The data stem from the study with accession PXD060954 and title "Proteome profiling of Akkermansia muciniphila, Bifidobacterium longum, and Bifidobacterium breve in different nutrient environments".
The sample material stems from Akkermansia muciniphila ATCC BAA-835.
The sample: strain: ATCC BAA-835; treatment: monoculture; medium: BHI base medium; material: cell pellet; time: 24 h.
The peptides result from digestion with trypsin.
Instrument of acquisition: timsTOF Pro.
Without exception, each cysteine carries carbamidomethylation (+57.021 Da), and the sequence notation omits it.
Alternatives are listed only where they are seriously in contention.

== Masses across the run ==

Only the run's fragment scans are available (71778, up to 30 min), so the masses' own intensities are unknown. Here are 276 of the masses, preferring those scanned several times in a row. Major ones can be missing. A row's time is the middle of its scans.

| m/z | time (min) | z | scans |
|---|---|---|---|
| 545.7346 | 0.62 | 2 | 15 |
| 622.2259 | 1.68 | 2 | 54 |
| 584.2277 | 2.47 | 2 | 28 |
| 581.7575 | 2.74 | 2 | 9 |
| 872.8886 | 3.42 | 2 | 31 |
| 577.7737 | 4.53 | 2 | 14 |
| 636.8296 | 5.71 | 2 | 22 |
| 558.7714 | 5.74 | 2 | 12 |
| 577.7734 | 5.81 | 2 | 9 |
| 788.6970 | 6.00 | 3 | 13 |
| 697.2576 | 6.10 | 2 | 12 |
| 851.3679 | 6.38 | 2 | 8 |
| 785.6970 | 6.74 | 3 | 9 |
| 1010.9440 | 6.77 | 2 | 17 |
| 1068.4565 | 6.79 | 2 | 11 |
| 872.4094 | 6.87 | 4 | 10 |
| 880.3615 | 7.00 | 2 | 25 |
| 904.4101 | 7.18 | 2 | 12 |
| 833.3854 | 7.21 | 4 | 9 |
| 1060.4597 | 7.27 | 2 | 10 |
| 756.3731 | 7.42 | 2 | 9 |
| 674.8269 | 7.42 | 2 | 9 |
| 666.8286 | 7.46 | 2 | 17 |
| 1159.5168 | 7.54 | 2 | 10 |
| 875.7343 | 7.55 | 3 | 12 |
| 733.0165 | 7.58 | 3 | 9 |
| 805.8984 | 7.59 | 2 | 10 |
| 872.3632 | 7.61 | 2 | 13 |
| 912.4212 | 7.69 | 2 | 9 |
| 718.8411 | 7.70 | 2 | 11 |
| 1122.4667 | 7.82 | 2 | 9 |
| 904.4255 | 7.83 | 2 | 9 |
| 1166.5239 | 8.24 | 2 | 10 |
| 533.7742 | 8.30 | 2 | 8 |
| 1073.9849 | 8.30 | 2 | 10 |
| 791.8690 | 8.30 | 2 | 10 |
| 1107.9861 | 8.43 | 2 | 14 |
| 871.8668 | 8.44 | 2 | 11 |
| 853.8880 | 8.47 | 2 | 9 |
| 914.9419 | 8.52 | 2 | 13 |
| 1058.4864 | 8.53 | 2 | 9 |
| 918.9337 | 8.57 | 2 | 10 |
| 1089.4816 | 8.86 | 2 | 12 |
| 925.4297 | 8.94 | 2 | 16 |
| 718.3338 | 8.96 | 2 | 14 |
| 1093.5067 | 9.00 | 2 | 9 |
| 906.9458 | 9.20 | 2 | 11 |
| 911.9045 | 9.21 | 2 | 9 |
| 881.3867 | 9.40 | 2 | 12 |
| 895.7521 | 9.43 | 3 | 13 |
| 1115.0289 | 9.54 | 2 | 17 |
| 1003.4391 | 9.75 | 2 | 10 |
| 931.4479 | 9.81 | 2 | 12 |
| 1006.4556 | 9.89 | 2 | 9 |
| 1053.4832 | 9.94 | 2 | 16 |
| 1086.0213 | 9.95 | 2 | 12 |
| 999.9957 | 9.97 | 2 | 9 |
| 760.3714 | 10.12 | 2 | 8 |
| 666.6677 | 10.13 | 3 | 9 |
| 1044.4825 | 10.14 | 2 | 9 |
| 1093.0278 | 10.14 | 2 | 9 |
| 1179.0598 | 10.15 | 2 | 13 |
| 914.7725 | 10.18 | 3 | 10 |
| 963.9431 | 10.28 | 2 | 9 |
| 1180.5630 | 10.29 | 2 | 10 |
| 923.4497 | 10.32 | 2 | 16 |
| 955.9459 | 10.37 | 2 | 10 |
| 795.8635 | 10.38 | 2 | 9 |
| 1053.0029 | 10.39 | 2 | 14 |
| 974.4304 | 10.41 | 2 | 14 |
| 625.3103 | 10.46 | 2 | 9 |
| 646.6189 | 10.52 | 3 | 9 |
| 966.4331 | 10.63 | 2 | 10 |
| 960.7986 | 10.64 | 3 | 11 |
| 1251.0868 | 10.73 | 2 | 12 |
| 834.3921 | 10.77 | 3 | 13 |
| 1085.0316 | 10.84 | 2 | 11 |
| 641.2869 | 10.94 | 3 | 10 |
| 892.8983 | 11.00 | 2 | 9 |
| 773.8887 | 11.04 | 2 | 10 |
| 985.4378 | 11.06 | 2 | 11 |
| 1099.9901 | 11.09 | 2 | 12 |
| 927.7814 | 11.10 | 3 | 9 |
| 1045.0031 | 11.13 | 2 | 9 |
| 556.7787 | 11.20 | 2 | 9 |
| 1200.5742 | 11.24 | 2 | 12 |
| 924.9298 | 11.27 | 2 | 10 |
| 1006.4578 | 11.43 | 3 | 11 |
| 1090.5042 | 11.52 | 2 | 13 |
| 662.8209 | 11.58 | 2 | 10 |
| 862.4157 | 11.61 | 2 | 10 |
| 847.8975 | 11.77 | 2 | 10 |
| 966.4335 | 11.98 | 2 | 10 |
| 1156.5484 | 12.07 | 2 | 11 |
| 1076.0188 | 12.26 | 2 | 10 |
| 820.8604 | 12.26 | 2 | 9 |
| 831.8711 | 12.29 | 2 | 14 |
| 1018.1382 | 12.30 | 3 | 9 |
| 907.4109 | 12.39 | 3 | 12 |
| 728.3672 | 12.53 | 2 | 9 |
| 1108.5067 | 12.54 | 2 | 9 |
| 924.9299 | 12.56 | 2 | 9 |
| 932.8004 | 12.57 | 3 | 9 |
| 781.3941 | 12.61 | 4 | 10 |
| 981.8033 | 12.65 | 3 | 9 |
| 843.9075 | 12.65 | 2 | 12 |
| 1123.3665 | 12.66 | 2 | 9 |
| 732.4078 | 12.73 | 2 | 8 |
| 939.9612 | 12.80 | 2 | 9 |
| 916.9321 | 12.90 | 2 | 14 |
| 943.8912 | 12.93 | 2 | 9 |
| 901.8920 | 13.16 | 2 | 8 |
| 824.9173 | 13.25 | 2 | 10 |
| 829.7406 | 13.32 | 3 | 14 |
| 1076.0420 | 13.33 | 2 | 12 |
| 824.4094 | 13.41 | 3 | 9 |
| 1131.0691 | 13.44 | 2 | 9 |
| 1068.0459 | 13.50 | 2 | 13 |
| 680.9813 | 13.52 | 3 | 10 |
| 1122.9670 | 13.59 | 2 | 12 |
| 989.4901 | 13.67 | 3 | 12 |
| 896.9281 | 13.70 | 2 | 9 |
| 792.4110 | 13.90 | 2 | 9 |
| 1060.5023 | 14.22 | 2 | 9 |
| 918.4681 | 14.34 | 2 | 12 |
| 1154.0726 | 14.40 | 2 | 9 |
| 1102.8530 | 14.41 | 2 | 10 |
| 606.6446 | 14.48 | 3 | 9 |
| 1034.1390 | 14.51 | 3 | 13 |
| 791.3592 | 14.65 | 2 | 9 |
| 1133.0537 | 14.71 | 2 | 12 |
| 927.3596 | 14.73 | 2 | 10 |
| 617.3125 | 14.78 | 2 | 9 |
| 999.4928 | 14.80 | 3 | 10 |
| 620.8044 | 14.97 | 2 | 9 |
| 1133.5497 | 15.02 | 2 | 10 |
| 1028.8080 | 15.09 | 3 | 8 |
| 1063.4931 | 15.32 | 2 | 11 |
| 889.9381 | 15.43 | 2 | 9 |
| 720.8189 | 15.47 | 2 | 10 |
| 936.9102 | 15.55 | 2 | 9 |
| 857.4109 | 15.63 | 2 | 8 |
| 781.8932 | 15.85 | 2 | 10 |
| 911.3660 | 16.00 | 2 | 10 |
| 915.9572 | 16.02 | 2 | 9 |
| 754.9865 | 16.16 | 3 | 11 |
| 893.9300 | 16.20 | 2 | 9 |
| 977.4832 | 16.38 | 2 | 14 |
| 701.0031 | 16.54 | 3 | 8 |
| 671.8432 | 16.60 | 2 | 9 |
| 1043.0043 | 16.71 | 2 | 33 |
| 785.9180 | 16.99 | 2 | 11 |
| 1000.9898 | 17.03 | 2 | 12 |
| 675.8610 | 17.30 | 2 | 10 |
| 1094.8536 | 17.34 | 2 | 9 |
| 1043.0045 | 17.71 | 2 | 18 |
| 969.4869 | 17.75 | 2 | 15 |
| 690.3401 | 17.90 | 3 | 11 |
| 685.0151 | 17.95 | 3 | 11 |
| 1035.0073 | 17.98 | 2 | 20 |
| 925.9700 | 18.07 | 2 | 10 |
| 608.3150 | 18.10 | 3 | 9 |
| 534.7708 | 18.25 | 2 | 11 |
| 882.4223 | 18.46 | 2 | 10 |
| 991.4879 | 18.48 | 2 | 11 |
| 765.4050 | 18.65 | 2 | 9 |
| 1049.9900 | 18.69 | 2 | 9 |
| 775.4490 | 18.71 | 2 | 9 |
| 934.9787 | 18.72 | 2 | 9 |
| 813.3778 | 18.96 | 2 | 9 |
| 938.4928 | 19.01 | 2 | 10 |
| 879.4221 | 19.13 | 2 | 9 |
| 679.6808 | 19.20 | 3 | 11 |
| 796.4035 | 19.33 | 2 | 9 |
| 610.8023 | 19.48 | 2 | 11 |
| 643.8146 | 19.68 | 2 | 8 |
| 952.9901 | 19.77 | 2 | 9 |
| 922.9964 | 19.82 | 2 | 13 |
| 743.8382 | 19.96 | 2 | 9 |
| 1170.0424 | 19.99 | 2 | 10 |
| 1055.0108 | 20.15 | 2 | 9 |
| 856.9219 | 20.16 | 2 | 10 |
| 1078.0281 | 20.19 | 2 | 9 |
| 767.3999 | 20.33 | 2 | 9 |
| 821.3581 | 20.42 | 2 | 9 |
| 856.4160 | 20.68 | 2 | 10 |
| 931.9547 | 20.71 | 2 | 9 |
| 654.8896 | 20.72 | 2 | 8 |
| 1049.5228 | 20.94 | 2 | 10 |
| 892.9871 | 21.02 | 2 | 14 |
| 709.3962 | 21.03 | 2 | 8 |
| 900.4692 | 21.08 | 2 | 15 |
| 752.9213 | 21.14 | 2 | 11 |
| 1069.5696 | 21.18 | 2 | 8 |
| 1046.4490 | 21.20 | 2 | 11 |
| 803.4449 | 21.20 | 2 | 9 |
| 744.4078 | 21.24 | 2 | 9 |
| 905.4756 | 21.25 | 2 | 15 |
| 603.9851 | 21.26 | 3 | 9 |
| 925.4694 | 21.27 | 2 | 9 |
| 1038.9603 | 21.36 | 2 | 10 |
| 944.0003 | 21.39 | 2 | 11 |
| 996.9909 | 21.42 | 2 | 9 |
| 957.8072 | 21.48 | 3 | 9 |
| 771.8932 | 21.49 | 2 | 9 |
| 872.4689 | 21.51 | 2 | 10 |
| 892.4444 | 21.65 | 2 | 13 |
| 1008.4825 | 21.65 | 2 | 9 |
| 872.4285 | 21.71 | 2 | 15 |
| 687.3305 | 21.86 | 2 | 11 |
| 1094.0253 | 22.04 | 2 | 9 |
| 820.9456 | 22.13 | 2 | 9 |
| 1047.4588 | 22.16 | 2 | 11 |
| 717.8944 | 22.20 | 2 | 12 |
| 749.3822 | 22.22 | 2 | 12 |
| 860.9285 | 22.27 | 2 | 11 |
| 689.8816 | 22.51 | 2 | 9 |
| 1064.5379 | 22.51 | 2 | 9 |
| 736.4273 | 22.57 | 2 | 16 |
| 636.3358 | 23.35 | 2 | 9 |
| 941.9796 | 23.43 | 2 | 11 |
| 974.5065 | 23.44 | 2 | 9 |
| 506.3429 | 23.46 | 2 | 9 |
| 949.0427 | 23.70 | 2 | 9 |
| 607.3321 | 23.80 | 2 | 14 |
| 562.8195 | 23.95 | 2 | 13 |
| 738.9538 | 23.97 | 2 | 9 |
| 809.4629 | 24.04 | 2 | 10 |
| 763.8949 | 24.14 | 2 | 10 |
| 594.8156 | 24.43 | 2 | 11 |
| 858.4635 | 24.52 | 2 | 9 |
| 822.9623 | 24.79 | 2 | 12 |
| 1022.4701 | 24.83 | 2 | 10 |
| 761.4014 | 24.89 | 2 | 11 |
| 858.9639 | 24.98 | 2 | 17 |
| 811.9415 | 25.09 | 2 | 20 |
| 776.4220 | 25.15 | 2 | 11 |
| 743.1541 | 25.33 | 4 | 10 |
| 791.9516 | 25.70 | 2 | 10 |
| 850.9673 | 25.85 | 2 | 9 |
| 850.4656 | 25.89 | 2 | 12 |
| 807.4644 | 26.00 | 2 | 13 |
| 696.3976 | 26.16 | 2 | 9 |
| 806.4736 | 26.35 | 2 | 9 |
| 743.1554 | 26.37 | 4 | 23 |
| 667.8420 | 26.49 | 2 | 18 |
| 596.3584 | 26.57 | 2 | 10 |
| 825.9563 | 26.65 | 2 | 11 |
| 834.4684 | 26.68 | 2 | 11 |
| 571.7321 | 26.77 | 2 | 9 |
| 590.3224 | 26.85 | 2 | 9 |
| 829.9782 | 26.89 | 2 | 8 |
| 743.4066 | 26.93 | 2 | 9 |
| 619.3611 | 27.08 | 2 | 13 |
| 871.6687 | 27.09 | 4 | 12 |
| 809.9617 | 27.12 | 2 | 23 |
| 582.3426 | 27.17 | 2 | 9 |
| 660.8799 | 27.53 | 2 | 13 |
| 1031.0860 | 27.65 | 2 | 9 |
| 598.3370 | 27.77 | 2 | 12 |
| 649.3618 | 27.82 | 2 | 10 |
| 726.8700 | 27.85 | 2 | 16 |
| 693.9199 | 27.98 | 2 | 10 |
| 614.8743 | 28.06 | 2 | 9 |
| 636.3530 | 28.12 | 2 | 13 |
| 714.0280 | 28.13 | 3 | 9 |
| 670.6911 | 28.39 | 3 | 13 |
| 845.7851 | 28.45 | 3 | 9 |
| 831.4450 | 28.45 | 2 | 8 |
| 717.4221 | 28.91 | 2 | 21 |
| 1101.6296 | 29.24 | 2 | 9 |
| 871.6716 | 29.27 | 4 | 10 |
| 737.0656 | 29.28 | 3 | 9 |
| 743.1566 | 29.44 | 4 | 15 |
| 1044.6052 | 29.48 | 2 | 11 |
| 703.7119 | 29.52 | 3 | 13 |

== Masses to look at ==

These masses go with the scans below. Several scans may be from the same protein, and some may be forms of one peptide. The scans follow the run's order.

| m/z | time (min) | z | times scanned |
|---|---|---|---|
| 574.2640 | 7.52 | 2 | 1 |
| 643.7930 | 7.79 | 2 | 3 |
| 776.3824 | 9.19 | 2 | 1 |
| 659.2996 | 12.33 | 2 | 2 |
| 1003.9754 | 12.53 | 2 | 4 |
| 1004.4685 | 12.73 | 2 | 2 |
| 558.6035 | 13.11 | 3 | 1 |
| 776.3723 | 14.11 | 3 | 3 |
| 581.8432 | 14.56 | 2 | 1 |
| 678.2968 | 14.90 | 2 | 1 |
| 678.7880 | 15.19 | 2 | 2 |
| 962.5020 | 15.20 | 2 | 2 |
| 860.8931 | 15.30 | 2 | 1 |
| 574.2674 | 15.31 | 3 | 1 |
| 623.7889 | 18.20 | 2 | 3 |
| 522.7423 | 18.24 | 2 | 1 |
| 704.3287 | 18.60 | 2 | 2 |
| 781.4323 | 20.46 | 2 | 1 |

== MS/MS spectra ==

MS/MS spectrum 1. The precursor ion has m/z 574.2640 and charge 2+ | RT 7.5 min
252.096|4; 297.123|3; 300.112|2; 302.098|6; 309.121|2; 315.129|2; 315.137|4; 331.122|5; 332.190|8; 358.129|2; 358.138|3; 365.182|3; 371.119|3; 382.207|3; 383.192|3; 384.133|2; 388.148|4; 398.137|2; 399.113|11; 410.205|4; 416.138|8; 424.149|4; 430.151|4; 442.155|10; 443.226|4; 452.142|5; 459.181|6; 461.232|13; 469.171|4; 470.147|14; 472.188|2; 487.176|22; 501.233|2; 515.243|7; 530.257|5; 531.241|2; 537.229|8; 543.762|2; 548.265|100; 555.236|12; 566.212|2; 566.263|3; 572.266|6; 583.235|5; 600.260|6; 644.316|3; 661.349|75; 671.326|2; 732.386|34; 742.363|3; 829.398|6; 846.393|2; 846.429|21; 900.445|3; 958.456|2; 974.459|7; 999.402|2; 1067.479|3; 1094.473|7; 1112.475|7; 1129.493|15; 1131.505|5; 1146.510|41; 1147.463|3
Ranked matches:
1. GDENAISENAK [confident]
Fragment annotation: 302.098 = b3 | 315.129 = internal ENA | 331.122 = internal SEN | 332.190 = y3 | 388.148 = a4 | 399.113 = b4-17 | 416.138 = b4 | 443.226 = y4-18 | 459.181 = a5 | 461.232 = y4 | 470.147 = b5-17 | 487.176 = b5 | 530.257 = y5-18 | 531.241 = y5-17 | 548.265 = y5 | 572.266 = a6 | 583.235 = b6-17 | 600.260 = b6 | 644.316 = y6-17 | 661.349 = y6 | 732.386 = y7 | 829.398 = y8-17 | 846.429 = y8

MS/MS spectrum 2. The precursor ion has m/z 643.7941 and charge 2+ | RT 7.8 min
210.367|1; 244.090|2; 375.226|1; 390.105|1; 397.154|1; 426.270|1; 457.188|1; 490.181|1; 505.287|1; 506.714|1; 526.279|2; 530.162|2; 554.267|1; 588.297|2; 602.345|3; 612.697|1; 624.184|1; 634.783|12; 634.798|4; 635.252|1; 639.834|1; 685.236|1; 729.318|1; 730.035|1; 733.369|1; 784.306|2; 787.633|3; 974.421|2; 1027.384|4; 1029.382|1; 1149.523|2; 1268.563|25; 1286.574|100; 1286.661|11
Ranked matches:
1. HTGNCDVQDLK [fairly confident]
Fragment annotation: 375.226 = y3 | 602.345 = y5 | 634.783 = parent-18^2+ | 685.236 = b6 | 784.306 = b7 | 974.421 = y8-17 | 1027.384 = b9 | 1149.523 = y10 | 1286.574 = parent

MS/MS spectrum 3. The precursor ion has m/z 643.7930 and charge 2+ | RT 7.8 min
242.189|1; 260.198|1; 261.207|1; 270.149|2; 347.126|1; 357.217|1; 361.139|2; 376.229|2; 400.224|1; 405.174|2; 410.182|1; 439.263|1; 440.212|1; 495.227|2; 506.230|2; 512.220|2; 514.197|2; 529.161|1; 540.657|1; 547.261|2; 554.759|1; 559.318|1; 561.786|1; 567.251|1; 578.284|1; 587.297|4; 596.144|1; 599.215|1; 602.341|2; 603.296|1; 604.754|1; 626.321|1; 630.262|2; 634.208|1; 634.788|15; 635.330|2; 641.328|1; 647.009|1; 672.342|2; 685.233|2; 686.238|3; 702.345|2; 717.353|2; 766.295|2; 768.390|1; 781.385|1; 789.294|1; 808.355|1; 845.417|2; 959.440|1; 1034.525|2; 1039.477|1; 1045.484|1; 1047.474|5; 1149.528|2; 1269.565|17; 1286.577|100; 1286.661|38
Same precursor as scan 2 and at about the same time. The peaks in common include scan 2's b6, y5 and y10.
Ranked matches:
1. HTGNCDVQDLK [fairly confident]
Fragment annotation: 242.189 = y2-18 | 260.198 = y2 | 357.217 = y3-18 | 410.182 = b4 | 514.197 = b9^2+ | 602.341 = y5 | 634.788 = parent-18^2+ | 685.233 = b6 | 766.295 = b7-18 | 1149.528 = y10 | 1286.577 = parent

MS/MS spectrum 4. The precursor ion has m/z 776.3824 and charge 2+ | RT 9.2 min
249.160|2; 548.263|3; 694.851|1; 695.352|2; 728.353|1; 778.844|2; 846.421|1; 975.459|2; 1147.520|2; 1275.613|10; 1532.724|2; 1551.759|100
Ranked matches:
1. YLKGDENAISENAK [fairly confident]
Fragment annotation: 249.160 = a2 | 548.263 = y5 | 694.851 = y13^2+ | 695.352 = y13^2+ M+1 | 846.421 = y8 | 975.459 = y9 | 1147.520 = y11 | 1275.613 = y12 | 1551.759 = parent

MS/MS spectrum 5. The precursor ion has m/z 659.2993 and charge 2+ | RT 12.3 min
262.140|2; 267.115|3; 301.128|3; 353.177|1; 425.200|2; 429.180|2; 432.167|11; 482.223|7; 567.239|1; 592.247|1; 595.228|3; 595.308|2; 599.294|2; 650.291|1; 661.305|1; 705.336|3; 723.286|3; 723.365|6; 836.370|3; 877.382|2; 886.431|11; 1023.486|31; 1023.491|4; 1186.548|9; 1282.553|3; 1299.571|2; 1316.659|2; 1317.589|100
Ranked matches:
1. MYHYQLGYDK [confident]
Fragment annotation: 262.140 = y2 | 267.115 = a2 | 353.177 = y6-18^2+ | 425.200 = y3 | 432.167 = b3 | 482.223 = y4 | 567.239 = a4 | 592.247 = internal YHYQ | 595.228 = b4 | 595.308 = y5 | 650.291 = parent-18^2+ | 723.286 = b5 | 723.365 = y6 | 836.370 = b6 | 886.431 = y7 | 1023.491 = y8 | 1186.548 = y9 | 1317.589 = parent

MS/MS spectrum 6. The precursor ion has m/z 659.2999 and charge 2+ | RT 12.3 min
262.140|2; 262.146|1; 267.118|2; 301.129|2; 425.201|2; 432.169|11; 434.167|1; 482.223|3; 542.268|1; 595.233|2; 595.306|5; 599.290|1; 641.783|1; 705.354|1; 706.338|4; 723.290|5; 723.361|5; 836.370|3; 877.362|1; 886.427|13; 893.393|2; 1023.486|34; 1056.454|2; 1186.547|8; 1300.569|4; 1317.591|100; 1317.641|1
Same precursor as scan 5 and at about the same time. Recurring here: scan 5's y2, y3, y4, y5, y6, y7, y8 and y9.
Ranked matches:
1. MYHYQLGYDK [confident]
Fragment annotation: 262.140 = y2 | 267.118 = a2 | 301.129 = internal YH | 425.201 = y3 | 432.169 = b3 | 482.223 = y4 | 542.268 = internal HYQL | 595.233 = b4 | 595.306 = y5 | 705.354 = y6-18 | 706.338 = y6-17 | 723.290 = b5 | 723.361 = y6 | 836.370 = b6 | 886.427 = y7 | 893.393 = b7 | 1023.486 = y8 | 1056.454 = b8 | 1186.547 = y9 | 1317.591 = parent

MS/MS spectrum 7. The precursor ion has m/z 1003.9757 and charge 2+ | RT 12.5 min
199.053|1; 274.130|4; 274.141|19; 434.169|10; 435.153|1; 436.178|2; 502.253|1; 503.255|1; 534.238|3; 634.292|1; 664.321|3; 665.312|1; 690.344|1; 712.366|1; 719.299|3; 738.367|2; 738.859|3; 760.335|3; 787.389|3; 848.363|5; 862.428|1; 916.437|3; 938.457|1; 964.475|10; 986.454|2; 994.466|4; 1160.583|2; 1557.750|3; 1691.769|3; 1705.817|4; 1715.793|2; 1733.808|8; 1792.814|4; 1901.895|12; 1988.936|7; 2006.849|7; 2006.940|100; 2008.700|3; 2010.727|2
Ranked matches:
1. TLTGEYNGKPVQGEVCPAS [confident]
Fragment annotation: 274.141 = y3 | 434.169 = y4 | 502.253 = b5 | 665.312 = b6 | 719.299 = y7 | 787.389 = b15^2+ | 964.475 = b9 | 1160.583 = b11 | 1691.769 = y16 | 1705.817 = a16 | 1715.793 = b16-18 | 1733.808 = b16 | 1792.814 = y17 | 1901.895 = b18 | 2006.940 = parent

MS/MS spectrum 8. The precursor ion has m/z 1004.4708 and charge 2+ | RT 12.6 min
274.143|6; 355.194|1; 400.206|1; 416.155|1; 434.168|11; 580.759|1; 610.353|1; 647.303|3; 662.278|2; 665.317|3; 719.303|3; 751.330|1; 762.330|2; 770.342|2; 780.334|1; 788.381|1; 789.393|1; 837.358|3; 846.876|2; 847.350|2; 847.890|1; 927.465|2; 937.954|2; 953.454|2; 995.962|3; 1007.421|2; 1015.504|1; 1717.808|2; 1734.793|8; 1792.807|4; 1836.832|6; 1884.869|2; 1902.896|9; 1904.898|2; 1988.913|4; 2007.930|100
Against scan 7, the neutral mass is about 0.99 Da heavier. Shared peaks include scan 7's b6, y3, y4 and y7. Shifted by that mass: that scan's b16 to 1734.793, b18 to 1902.896.
Ranked matches:
1. TLTGEYN(+0.98)GKPVQGEVCPAS [confident]
Fragment annotation: 274.143 = y3 | 355.194 = b4-18 | 416.155 = y4-18 | 434.168 = y4 | 647.303 = b6-18 | 662.278 = y6 | 665.317 = b6 | 719.303 = y7 | 762.330 = b7-18 | 780.334 = b7 | 837.358 = b8 | 846.876 = y16^2+ | 847.350 = y8 | 995.962 = parent-17^2+ | 1734.793 = b16 | 1884.869 = b18-18 | 1902.896 = b18 | 2007.930 = parent

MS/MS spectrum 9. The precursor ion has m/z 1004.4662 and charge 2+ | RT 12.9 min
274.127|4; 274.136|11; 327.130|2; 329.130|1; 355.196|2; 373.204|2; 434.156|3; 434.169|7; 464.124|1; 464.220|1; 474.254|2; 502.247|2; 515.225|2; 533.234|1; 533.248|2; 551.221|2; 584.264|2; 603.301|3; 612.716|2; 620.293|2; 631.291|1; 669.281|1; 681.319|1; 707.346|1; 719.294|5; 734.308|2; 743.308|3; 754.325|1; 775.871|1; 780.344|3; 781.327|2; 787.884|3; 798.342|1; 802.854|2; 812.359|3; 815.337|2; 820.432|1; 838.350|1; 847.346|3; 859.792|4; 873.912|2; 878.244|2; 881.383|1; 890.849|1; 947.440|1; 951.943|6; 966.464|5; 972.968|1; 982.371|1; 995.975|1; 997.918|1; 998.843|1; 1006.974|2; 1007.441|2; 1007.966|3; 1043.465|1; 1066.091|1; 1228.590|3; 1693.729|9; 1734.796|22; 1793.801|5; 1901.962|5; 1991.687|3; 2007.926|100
The same precursor as scan 8 and at about the same time. The peaks in common include scan 8's b7, b16, y3, y4, y7 and y8.
Ranked matches:
1. TLTGEYN(+0.98)GKPVQGEVCPAS [confident]
Fragment annotation: 274.136 = y3 | 355.196 = b4-18 | 373.204 = b4 | 434.169 = y4 | 474.254 = a5 | 502.247 = b5 | 515.225 = y5-18 | 533.234 = y5 | 719.294 = y7 | 780.344 = b7 | 787.884 = b15^2+ | 838.350 = y16-17^2+ | 847.346 = y8 | 947.440 = b9-18 | 951.943 = b18^2+ | 995.975 = parent-17^2+ | 1043.465 = y10 | 1228.590 = y12 | 1734.796 = b16 | 1793.801 = y17 | 2007.926 = parent

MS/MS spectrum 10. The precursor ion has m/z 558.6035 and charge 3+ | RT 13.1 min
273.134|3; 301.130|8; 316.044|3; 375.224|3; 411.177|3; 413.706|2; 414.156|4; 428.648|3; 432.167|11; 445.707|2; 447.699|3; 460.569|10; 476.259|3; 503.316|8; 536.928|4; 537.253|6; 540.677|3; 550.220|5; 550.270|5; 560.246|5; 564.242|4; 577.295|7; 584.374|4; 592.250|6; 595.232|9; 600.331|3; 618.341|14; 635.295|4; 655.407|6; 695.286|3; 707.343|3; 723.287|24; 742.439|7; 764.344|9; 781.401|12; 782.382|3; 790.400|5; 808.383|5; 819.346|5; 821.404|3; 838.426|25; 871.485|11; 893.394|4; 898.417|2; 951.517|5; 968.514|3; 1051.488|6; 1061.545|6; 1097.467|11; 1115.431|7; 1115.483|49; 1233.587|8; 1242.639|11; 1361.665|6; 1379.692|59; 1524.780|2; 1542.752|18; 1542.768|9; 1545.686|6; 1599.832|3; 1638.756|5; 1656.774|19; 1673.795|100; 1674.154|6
Against scan 6, the neutral mass is about 356.20 Da heavier. Shared peaks include that scan's b3, b4, b5 and b7. Shifted by that mass: that scan's y2 to 618.341 (y5 here), y3 to 781.401 (y6 here), y4 to 838.426 (y7 here), y5 to 951.517 (y8 here), y7 to 1242.639 (y10 here).
Ranked matches:
1. MYHYQLGYDKLDK [confident]
Fragment annotation: 375.224 = y3 | 414.156 = b3-18 | 432.167 = b3 | 460.569 = y11^3+ | 476.259 = y8^2+ | 503.316 = y4 | 592.250 = internal YHYQ | 595.232 = b4 | 600.331 = y5-18 | 618.341 = y5 | 723.287 = b5 | 764.344 = b12^2+ | 781.401 = y6 | 819.346 = b6-17 | 821.404 = y7-17 | 838.426 = y7 | 893.394 = b7 | 951.517 = y8 | 1061.545 = y9-18 | 1242.639 = y10 | 1361.665 = y11-18 | 1379.692 = y11 | 1542.752 = y12 | 1673.795 = parent
Probably co-isolated: MNESANPILK, 2+, precursor 558.79. Ions: 584.374 = y5 | 655.407 = y6 | 742.439 = y7 | 871.485 = y8

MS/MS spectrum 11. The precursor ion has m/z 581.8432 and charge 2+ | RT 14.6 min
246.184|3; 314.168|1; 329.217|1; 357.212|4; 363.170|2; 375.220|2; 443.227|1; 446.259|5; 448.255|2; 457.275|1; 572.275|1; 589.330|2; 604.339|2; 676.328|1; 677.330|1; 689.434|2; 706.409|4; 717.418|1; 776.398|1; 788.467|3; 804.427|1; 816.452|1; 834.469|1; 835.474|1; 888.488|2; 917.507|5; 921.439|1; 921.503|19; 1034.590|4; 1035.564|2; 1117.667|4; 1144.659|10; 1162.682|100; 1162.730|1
Ranked matches:
1. KISQFIAEVK [confident]
Fragment annotation: 246.184 = y2 | 314.168 = internal IAE | 329.217 = b3 | 357.212 = y3-18 | 375.220 = y3 | 446.259 = y4 | 457.275 = b4 | 604.339 = b5 | 689.434 = a6 | 706.409 = y6 | 717.418 = b6 | 788.467 = b7 | 816.452 = y7-18 | 834.469 = y7 | 917.507 = b8 | 921.503 = y8 | 1034.590 = y9 | 1162.682 = parent

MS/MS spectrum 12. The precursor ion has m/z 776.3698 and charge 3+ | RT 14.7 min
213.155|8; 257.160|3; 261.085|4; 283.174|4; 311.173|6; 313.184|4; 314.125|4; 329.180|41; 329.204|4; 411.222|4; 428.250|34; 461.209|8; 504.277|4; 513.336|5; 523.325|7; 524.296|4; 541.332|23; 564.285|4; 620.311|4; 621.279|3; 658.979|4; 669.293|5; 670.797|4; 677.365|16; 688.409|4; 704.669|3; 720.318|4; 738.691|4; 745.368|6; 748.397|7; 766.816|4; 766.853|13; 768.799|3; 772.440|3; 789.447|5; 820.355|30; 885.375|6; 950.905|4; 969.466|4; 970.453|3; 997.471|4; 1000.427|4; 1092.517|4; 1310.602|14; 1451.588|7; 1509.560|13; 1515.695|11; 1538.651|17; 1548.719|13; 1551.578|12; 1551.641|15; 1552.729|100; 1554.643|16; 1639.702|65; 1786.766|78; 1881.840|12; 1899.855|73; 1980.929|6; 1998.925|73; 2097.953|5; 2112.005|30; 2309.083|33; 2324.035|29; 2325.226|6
Ranked matches:
1. NTIVIFTSDNGTTHDAGGVDHR [fairly confident]
Fragment annotation: 311.173 = b3-18 | 329.180 = b3 | 411.222 = b4-17 | 428.250 = b4 | 513.336 = a5 | 523.325 = b5-18 | 541.332 = b5 | 688.409 = b6 | 704.669 = y20^3+ | 789.447 = b7 | 820.355 = y16^2+ | 885.375 = y17-17^2+ | 1538.651 = y15 | 1639.702 = y16 | 1786.766 = y17 | 1881.840 = y18-18 | 1899.855 = y18 | 1980.929 = y19-18 | 1998.925 = y19 | 2112.005 = y20

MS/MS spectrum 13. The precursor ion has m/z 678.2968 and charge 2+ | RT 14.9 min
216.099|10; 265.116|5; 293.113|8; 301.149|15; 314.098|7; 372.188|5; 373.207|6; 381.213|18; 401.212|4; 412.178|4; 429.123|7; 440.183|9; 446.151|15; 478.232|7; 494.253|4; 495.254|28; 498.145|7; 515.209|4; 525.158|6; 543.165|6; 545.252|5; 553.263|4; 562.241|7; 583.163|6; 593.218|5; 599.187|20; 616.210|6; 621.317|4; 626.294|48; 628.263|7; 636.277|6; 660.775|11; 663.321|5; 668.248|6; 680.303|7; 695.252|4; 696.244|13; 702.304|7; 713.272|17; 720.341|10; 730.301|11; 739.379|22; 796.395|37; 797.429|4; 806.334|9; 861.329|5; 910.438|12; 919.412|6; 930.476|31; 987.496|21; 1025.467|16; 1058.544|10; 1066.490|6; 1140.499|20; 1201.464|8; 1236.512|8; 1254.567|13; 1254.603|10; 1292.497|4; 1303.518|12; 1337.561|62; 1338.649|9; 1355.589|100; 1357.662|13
Ranked matches:
1. TNDDNGLMNFSK [confident]
Fragment annotation: 216.099 = b2 | 314.098 = b3-17 | 381.213 = y3 | 429.123 = b4-17 | 446.151 = b4 | 478.232 = y4-17 | 495.254 = y4 | 543.165 = b5-17 | 562.241 = y10-17^2+ | 626.294 = y5 | 702.304 = a7 | 713.272 = b7-17 | 730.301 = b7 | 739.379 = y6 | 796.395 = y7 | 861.329 = b8 | 910.438 = y8 | 1025.467 = y9 | 1140.499 = y10 | 1236.512 = y11-18 | 1355.589 = parent

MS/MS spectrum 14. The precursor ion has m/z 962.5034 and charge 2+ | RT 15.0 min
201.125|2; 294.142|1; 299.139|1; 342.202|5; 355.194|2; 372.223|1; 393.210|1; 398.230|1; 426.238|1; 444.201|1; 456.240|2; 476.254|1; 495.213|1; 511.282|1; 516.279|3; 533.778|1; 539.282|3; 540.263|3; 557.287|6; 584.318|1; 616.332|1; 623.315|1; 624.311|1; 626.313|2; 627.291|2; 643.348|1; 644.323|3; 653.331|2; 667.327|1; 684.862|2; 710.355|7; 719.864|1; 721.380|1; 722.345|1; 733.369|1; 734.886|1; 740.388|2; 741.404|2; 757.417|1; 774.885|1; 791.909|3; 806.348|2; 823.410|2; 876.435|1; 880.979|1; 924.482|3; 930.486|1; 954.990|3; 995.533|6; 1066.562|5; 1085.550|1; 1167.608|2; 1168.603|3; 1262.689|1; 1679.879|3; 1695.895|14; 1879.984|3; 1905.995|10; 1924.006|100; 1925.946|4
Ranked matches:
1. EVLNTSLTAATIGHGSQPK [confident]
Fragment annotation: 201.125 = a2 | 342.202 = b3 | 355.194 = y3-17 | 372.223 = y3 | 456.240 = b4 | 516.279 = y5 | 533.778 = y11^2+ | 539.282 = b5-18 | 540.263 = b5-17 | 557.287 = b5 | 584.318 = y12^2+ | 616.332 = a6 | 626.313 = b6-18 | 627.291 = b6-17 | 644.323 = b6 | 653.331 = y6 | 710.355 = y7 | 734.886 = y15^2+ | 740.388 = b7-17 | 757.417 = b7 | 791.909 = y16^2+ | 924.482 = y9 | 995.533 = y10 | 1066.562 = y11 | 1167.608 = y12 | 1262.689 = y13-18 | 1695.895 = y17 | 1924.006 = parent

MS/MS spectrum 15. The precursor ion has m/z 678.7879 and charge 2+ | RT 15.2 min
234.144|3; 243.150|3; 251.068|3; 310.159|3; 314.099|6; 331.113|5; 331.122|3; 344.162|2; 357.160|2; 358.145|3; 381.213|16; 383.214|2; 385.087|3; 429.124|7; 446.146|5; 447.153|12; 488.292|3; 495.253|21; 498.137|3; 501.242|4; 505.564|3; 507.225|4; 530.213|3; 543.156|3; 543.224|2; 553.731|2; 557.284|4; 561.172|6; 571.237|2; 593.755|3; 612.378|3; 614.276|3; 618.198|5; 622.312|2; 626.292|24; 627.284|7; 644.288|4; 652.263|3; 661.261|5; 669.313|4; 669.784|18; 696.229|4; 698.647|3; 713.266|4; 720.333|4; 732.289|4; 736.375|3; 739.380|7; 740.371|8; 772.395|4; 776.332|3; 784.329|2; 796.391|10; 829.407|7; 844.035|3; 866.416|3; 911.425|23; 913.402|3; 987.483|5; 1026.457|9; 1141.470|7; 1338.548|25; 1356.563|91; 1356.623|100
Against scan 13, the neutral mass is about 0.98 Da heavier. Shared peaks include scan 13's b4, y3, y4, y5, y6 and y7. Moved by the same mass: scan 13's y8 to 911.425, y9 to 1026.457, y10 to 1141.470.
Ranked matches:
1. TNDDN(+0.98)GLMNFSK [confident]
Fragment annotation: 234.144 = y2 | 314.099 = b3-17 | 331.122 = b3 | 381.213 = y3 | 429.124 = b4-17 | 446.146 = b4 | 495.253 = y4 | 543.156 = b5-18 | 561.172 = b5 | 571.237 = y10^2+ | 618.198 = b6 | 626.292 = y5 | 669.784 = parent-18^2+ | 713.266 = b7-18 | 739.380 = y6 | 796.391 = y7 | 911.425 = y8 | 1026.457 = y9 | 1141.470 = y10 | 1356.563 = parent

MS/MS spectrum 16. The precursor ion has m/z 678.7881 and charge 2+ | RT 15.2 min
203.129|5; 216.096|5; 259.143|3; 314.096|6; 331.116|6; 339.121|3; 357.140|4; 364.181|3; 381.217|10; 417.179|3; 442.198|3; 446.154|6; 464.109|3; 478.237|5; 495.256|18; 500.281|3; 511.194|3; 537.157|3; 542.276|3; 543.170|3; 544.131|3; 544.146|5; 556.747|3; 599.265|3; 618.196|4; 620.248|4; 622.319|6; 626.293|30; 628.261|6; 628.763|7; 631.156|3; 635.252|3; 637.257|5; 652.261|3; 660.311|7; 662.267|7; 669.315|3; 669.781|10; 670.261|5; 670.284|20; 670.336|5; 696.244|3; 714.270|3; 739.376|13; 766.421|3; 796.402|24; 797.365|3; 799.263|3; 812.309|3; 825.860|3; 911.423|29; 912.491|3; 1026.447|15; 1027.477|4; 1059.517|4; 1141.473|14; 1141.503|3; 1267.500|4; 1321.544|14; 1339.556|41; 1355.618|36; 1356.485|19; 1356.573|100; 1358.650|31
Same precursor as scan 15 and at about the same time. Recurring here: that scan's y3, y4, y5, y6, y7, y8, y9 and y10.
Ranked matches:
1. TNDDN(+0.98)GLMNFSK [confident]
Fragment annotation: 216.096 = b2 | 314.096 = b3-17 | 364.181 = y3-17 | 381.217 = y3 | 417.179 = internal N(+0.98)GLM | 446.154 = b4 | 495.256 = y4 | 543.170 = b5-18 | 544.146 = b5-17 | 618.196 = b6 | 626.293 = y5 | 628.261 = y11^2+ | 628.763 = y11^2+ M+1 | 669.781 = parent-18^2+ | 739.376 = y6 | 796.402 = y7 | 911.423 = y8 | 1026.447 = y9 | 1141.473 = y10 | 1356.573 = parent

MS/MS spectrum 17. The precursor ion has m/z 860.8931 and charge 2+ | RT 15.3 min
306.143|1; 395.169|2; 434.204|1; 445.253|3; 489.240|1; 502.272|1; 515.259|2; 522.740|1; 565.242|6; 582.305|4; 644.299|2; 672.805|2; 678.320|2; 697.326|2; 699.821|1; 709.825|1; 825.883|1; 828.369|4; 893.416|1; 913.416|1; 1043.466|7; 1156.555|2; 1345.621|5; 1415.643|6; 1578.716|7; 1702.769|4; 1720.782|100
Ranked matches:
1. AAYAGMISQMDHNVGR [confident]
Fragment annotation: 306.143 = b3 | 434.204 = b5 | 445.253 = y4 | 565.242 = b6 | 582.305 = y5 | 644.299 = y11^2+ | 672.805 = y12^2+ | 678.320 = b7 | 697.326 = y6 | 699.821 = y13-17^2+ | 828.369 = y7 | 893.416 = b9 | 1043.466 = y9 | 1156.555 = y10 | 1415.643 = y13 | 1578.716 = y14 | 1720.782 = parent

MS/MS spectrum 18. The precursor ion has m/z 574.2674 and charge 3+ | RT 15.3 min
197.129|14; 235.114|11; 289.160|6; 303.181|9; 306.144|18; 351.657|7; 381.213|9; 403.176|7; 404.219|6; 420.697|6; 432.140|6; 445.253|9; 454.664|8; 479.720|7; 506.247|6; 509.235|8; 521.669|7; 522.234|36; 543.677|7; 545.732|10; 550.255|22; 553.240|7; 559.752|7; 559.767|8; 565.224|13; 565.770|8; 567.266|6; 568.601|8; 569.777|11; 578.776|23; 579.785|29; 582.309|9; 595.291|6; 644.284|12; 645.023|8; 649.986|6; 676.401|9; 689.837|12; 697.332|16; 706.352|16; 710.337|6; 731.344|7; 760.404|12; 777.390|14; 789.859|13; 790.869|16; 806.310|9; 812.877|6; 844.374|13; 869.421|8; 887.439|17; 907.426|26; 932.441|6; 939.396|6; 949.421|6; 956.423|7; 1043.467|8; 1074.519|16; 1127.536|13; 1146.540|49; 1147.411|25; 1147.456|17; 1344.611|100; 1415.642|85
Same neutral mass as scan 17, in a different charge state and at about the same time. The peaks in common include that scan's b3, y4, y5, y6, y9 and y13.
Ranked matches:
1. AAYAGMISQMDHNVGR [confident]
Fragment annotation: 306.144 = b3 | 445.253 = y4 | 522.234 = y9^2+ | 568.601 = parent-17^3+ | 569.777 = y10-18^2+ | 578.776 = y10^2+ | 582.309 = y5 | 697.332 = y6 | 789.859 = y14^2+ | 939.396 = y8-17 | 956.423 = y8 | 1043.467 = y9 | 1344.611 = y12 | 1415.642 = y13

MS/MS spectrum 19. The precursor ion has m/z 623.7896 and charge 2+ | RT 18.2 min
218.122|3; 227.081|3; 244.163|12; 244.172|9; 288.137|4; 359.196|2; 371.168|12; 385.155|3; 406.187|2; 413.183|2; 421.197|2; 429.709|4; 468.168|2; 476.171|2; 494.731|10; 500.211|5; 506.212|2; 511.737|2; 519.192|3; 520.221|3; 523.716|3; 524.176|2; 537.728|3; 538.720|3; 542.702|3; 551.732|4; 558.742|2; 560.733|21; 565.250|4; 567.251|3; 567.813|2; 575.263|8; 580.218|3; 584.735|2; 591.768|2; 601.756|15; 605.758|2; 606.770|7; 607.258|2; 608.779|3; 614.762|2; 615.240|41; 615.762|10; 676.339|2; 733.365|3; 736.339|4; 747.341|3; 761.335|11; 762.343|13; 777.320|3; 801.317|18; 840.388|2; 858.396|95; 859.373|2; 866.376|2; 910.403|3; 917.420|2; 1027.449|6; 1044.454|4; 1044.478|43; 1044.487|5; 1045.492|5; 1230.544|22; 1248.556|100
Ranked matches:
1. TTWPWESDPK [confident]
Fragment annotation: 244.163 = y2 | 288.137 = y5^2+ | 359.196 = y3 | 371.168 = b3-18 | 413.183 = internal PWE | 421.197 = y7-17^2+ | 429.709 = y7^2+ | 500.211 = internal PWES | 575.263 = y5 | 615.240 = internal PWESD | 761.335 = y6 | 840.388 = y7-18 | 858.396 = y7 | 1027.449 = y8-17 | 1044.478 = y8

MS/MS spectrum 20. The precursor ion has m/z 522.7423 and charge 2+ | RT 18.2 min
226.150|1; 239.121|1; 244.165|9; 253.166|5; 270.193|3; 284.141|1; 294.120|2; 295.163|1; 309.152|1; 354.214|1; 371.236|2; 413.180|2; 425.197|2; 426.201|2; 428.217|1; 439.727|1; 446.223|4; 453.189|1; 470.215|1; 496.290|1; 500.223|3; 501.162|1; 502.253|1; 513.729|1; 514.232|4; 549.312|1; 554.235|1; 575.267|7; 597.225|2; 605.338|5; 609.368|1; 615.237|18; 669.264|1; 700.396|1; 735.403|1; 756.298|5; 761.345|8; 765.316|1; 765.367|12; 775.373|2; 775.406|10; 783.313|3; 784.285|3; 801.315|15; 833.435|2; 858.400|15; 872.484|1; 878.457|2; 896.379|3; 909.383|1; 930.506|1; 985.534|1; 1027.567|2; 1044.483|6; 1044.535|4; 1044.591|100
Relative to scan 19, the neutral mass is about 202.09 Da lighter. Recurring here: that scan's y2, y5, y6 and y7.
Ranked matches:
1. WPWESDPK [confident]
Fragment annotation: 244.165 = y2 | 284.141 = b2 | 413.180 = internal PWE | 428.217 = y4-18 | 446.223 = y4 | 470.215 = b3 | 513.729 = parent-18^2+ | 514.232 = parent-17^2+ | 575.267 = y5 | 615.237 = internal PWESD | 761.345 = y6 | 783.313 = b6-18 | 801.315 = b6 | 858.400 = y7 | 1044.483 = parent

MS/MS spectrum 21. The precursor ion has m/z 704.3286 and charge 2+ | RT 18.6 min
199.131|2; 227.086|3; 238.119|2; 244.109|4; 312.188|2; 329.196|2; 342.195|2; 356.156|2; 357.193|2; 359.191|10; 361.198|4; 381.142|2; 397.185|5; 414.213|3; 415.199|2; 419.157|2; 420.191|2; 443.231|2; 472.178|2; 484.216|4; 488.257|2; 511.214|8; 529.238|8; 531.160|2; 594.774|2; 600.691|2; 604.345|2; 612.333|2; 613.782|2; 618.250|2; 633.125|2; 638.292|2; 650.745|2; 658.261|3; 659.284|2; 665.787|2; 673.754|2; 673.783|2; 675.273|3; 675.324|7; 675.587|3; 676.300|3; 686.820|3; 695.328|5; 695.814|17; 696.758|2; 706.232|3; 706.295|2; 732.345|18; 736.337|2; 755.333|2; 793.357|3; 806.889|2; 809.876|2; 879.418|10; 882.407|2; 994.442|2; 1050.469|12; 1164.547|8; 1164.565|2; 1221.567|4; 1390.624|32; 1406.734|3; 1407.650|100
Ranked matches:
1. WGIGDFGSTGAPDK [confident]
Fragment annotation: 244.109 = b2 | 329.196 = a3 | 357.193 = b3 | 359.191 = y3 | 414.213 = b4 | 529.238 = b5 | 675.324 = y7 | 676.300 = b6 | 695.328 = parent-18^2+ | 695.814 = parent-17^2+ | 732.345 = y8 | 879.418 = y9 | 994.442 = y10 | 1164.547 = y12 | 1221.567 = y13 | 1407.650 = parent

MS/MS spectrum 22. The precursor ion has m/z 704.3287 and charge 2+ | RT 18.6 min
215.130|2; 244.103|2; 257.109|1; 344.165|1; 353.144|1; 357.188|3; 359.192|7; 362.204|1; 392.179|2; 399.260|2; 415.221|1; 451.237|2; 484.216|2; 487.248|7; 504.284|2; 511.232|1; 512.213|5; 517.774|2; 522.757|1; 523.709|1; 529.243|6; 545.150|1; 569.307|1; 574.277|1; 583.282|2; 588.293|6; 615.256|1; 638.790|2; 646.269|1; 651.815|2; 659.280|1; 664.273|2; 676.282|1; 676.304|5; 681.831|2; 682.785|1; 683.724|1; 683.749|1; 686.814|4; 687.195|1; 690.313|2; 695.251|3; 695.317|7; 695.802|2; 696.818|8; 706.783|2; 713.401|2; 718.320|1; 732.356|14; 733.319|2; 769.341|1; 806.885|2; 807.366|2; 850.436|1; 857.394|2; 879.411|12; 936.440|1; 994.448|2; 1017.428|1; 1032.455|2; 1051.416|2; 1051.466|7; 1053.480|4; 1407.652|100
Same precursor as scan 21 and at about the same time. The peaks in common include scan 21's b2, b3, b5, b6, y3, y8, y9 and y10.
Ranked matches:
1. WGIGDFGSTGAPDK [confident]
Fragment annotation: 244.103 = b2 | 357.188 = b3 | 359.192 = y3 | 487.248 = y5 | 511.232 = b5-18 | 529.243 = b5 | 574.277 = y12-17^2+ | 588.293 = y6 | 676.304 = b6 | 695.317 = parent-18^2+ | 695.802 = parent-17^2+ | 732.356 = y8 | 733.319 = b7 | 879.411 = y9 | 994.448 = y10 | 1051.466 = y11 | 1407.652 = parent

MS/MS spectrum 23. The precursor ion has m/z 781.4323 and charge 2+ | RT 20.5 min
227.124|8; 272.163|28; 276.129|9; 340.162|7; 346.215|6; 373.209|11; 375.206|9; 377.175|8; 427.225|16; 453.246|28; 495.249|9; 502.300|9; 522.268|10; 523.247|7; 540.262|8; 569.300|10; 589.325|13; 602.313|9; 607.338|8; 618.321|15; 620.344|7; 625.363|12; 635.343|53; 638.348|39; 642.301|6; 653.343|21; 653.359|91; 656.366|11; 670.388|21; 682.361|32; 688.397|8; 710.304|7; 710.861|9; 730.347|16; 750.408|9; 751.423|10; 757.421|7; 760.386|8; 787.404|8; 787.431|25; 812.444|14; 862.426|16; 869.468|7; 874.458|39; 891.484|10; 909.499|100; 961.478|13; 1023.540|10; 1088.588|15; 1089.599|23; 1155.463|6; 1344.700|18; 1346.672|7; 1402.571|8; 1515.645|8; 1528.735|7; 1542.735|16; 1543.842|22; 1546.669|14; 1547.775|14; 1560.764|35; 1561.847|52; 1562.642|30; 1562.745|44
Ranked matches:
1. VVFQTLSGDLVVER [fairly confident]
Fragment annotation: 346.215 = b3 | 502.300 = y4 | 670.388 = b6-18 | 682.361 = y12^2+ | 688.397 = b6 | 757.421 = b7-18 | 787.431 = y7 | 874.458 = y8 | 1088.588 = y10 | 1346.672 = y12-17 | 1561.847 = parent

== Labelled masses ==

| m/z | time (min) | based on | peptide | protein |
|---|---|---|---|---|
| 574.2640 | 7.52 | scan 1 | GDENAISENAK | Cytochrome-c peroxidase (B2UR32) |
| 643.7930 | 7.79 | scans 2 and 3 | HTGNCDVQDLK | Sulfatase (B2UNV9) |
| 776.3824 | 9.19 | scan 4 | YLKGDENAISENAK | Cytochrome-c peroxidase (B2UR32) |
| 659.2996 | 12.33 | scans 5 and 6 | MYHYQLGYDK | Cytochrome-c peroxidase (B2UR32) |
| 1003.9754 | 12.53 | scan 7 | TLTGEYNGKPVQGEVCPAS | Cytochrome-c peroxidase (B2UR32) |
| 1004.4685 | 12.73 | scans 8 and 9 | TLTGEYN(+0.98)GKPVQGEVCPAS | Cytochrome-c peroxidase (B2UR32) |
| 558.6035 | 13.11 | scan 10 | MYHYQLGYDKLDK | Cytochrome-c peroxidase (B2UR32) |
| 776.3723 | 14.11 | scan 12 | NTIVIFTSDNGTTHDAGGVDHR | Sulfatase (B2UNV9) |
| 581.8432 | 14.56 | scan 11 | KISQFIAEVK | Preprotein translocase, SecE subunit (B2UQY8) |
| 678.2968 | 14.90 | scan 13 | TNDDNGLMNFSK | Cytochrome-c peroxidase (B2UR32) |
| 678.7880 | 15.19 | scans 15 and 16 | TNDDN(+0.98)GLMNFSK | Cytochrome-c peroxidase (B2UR32) |
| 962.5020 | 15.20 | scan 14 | EVLNTSLTAATIGHGSQPK | Sulfatase (B2UNV9) |
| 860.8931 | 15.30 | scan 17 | AAYAGMISQMDHNVGR | Sulfatase (B2UNV9) |
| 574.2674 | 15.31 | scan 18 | AAYAGMISQMDHNVGR | Sulfatase (B2UNV9) |
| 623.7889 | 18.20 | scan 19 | TTWPWESDPK | Preprotein translocase, SecE subunit (B2UQY8) |
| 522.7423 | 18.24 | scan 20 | WPWESDPK | Preprotein translocase, SecE subunit (B2UQY8) |
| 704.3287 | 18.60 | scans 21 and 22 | WGIGDFGSTGAPDK | Sulfatase (B2UNV9) |
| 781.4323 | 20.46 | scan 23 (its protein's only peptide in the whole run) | VVFQTLSGDLVVER | Phenazine biosynthesis protein PhzF family (B2UL81) (rests on one peptide) |

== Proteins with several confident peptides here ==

- Scans 1, 4, 5, 6, 7, 8, 9, 10, 13, 15 and 16: 6 peptides of Cytochrome-c peroxidase (Amuc_1091, B2UR32). These scans cover residues 314-327, 368-379, 417-429 and 441-459 of its 459 residues.
- Scans 2, 3, 12, 14, 17, 18, 21 and 22: 5 peptides of Sulfatase (Amuc_0491, B2UNV9). These scans cover residues 86-96, 137-150, 180-198, 280-295 and 308-329 of its 500 residues.
- Scans 11, 19 and 20: 3 peptides of Preprotein translocase, SecE subunit (Amuc_1047, B2UQY8). These scans cover residues 4-13 and 19-28 of its 75 residues.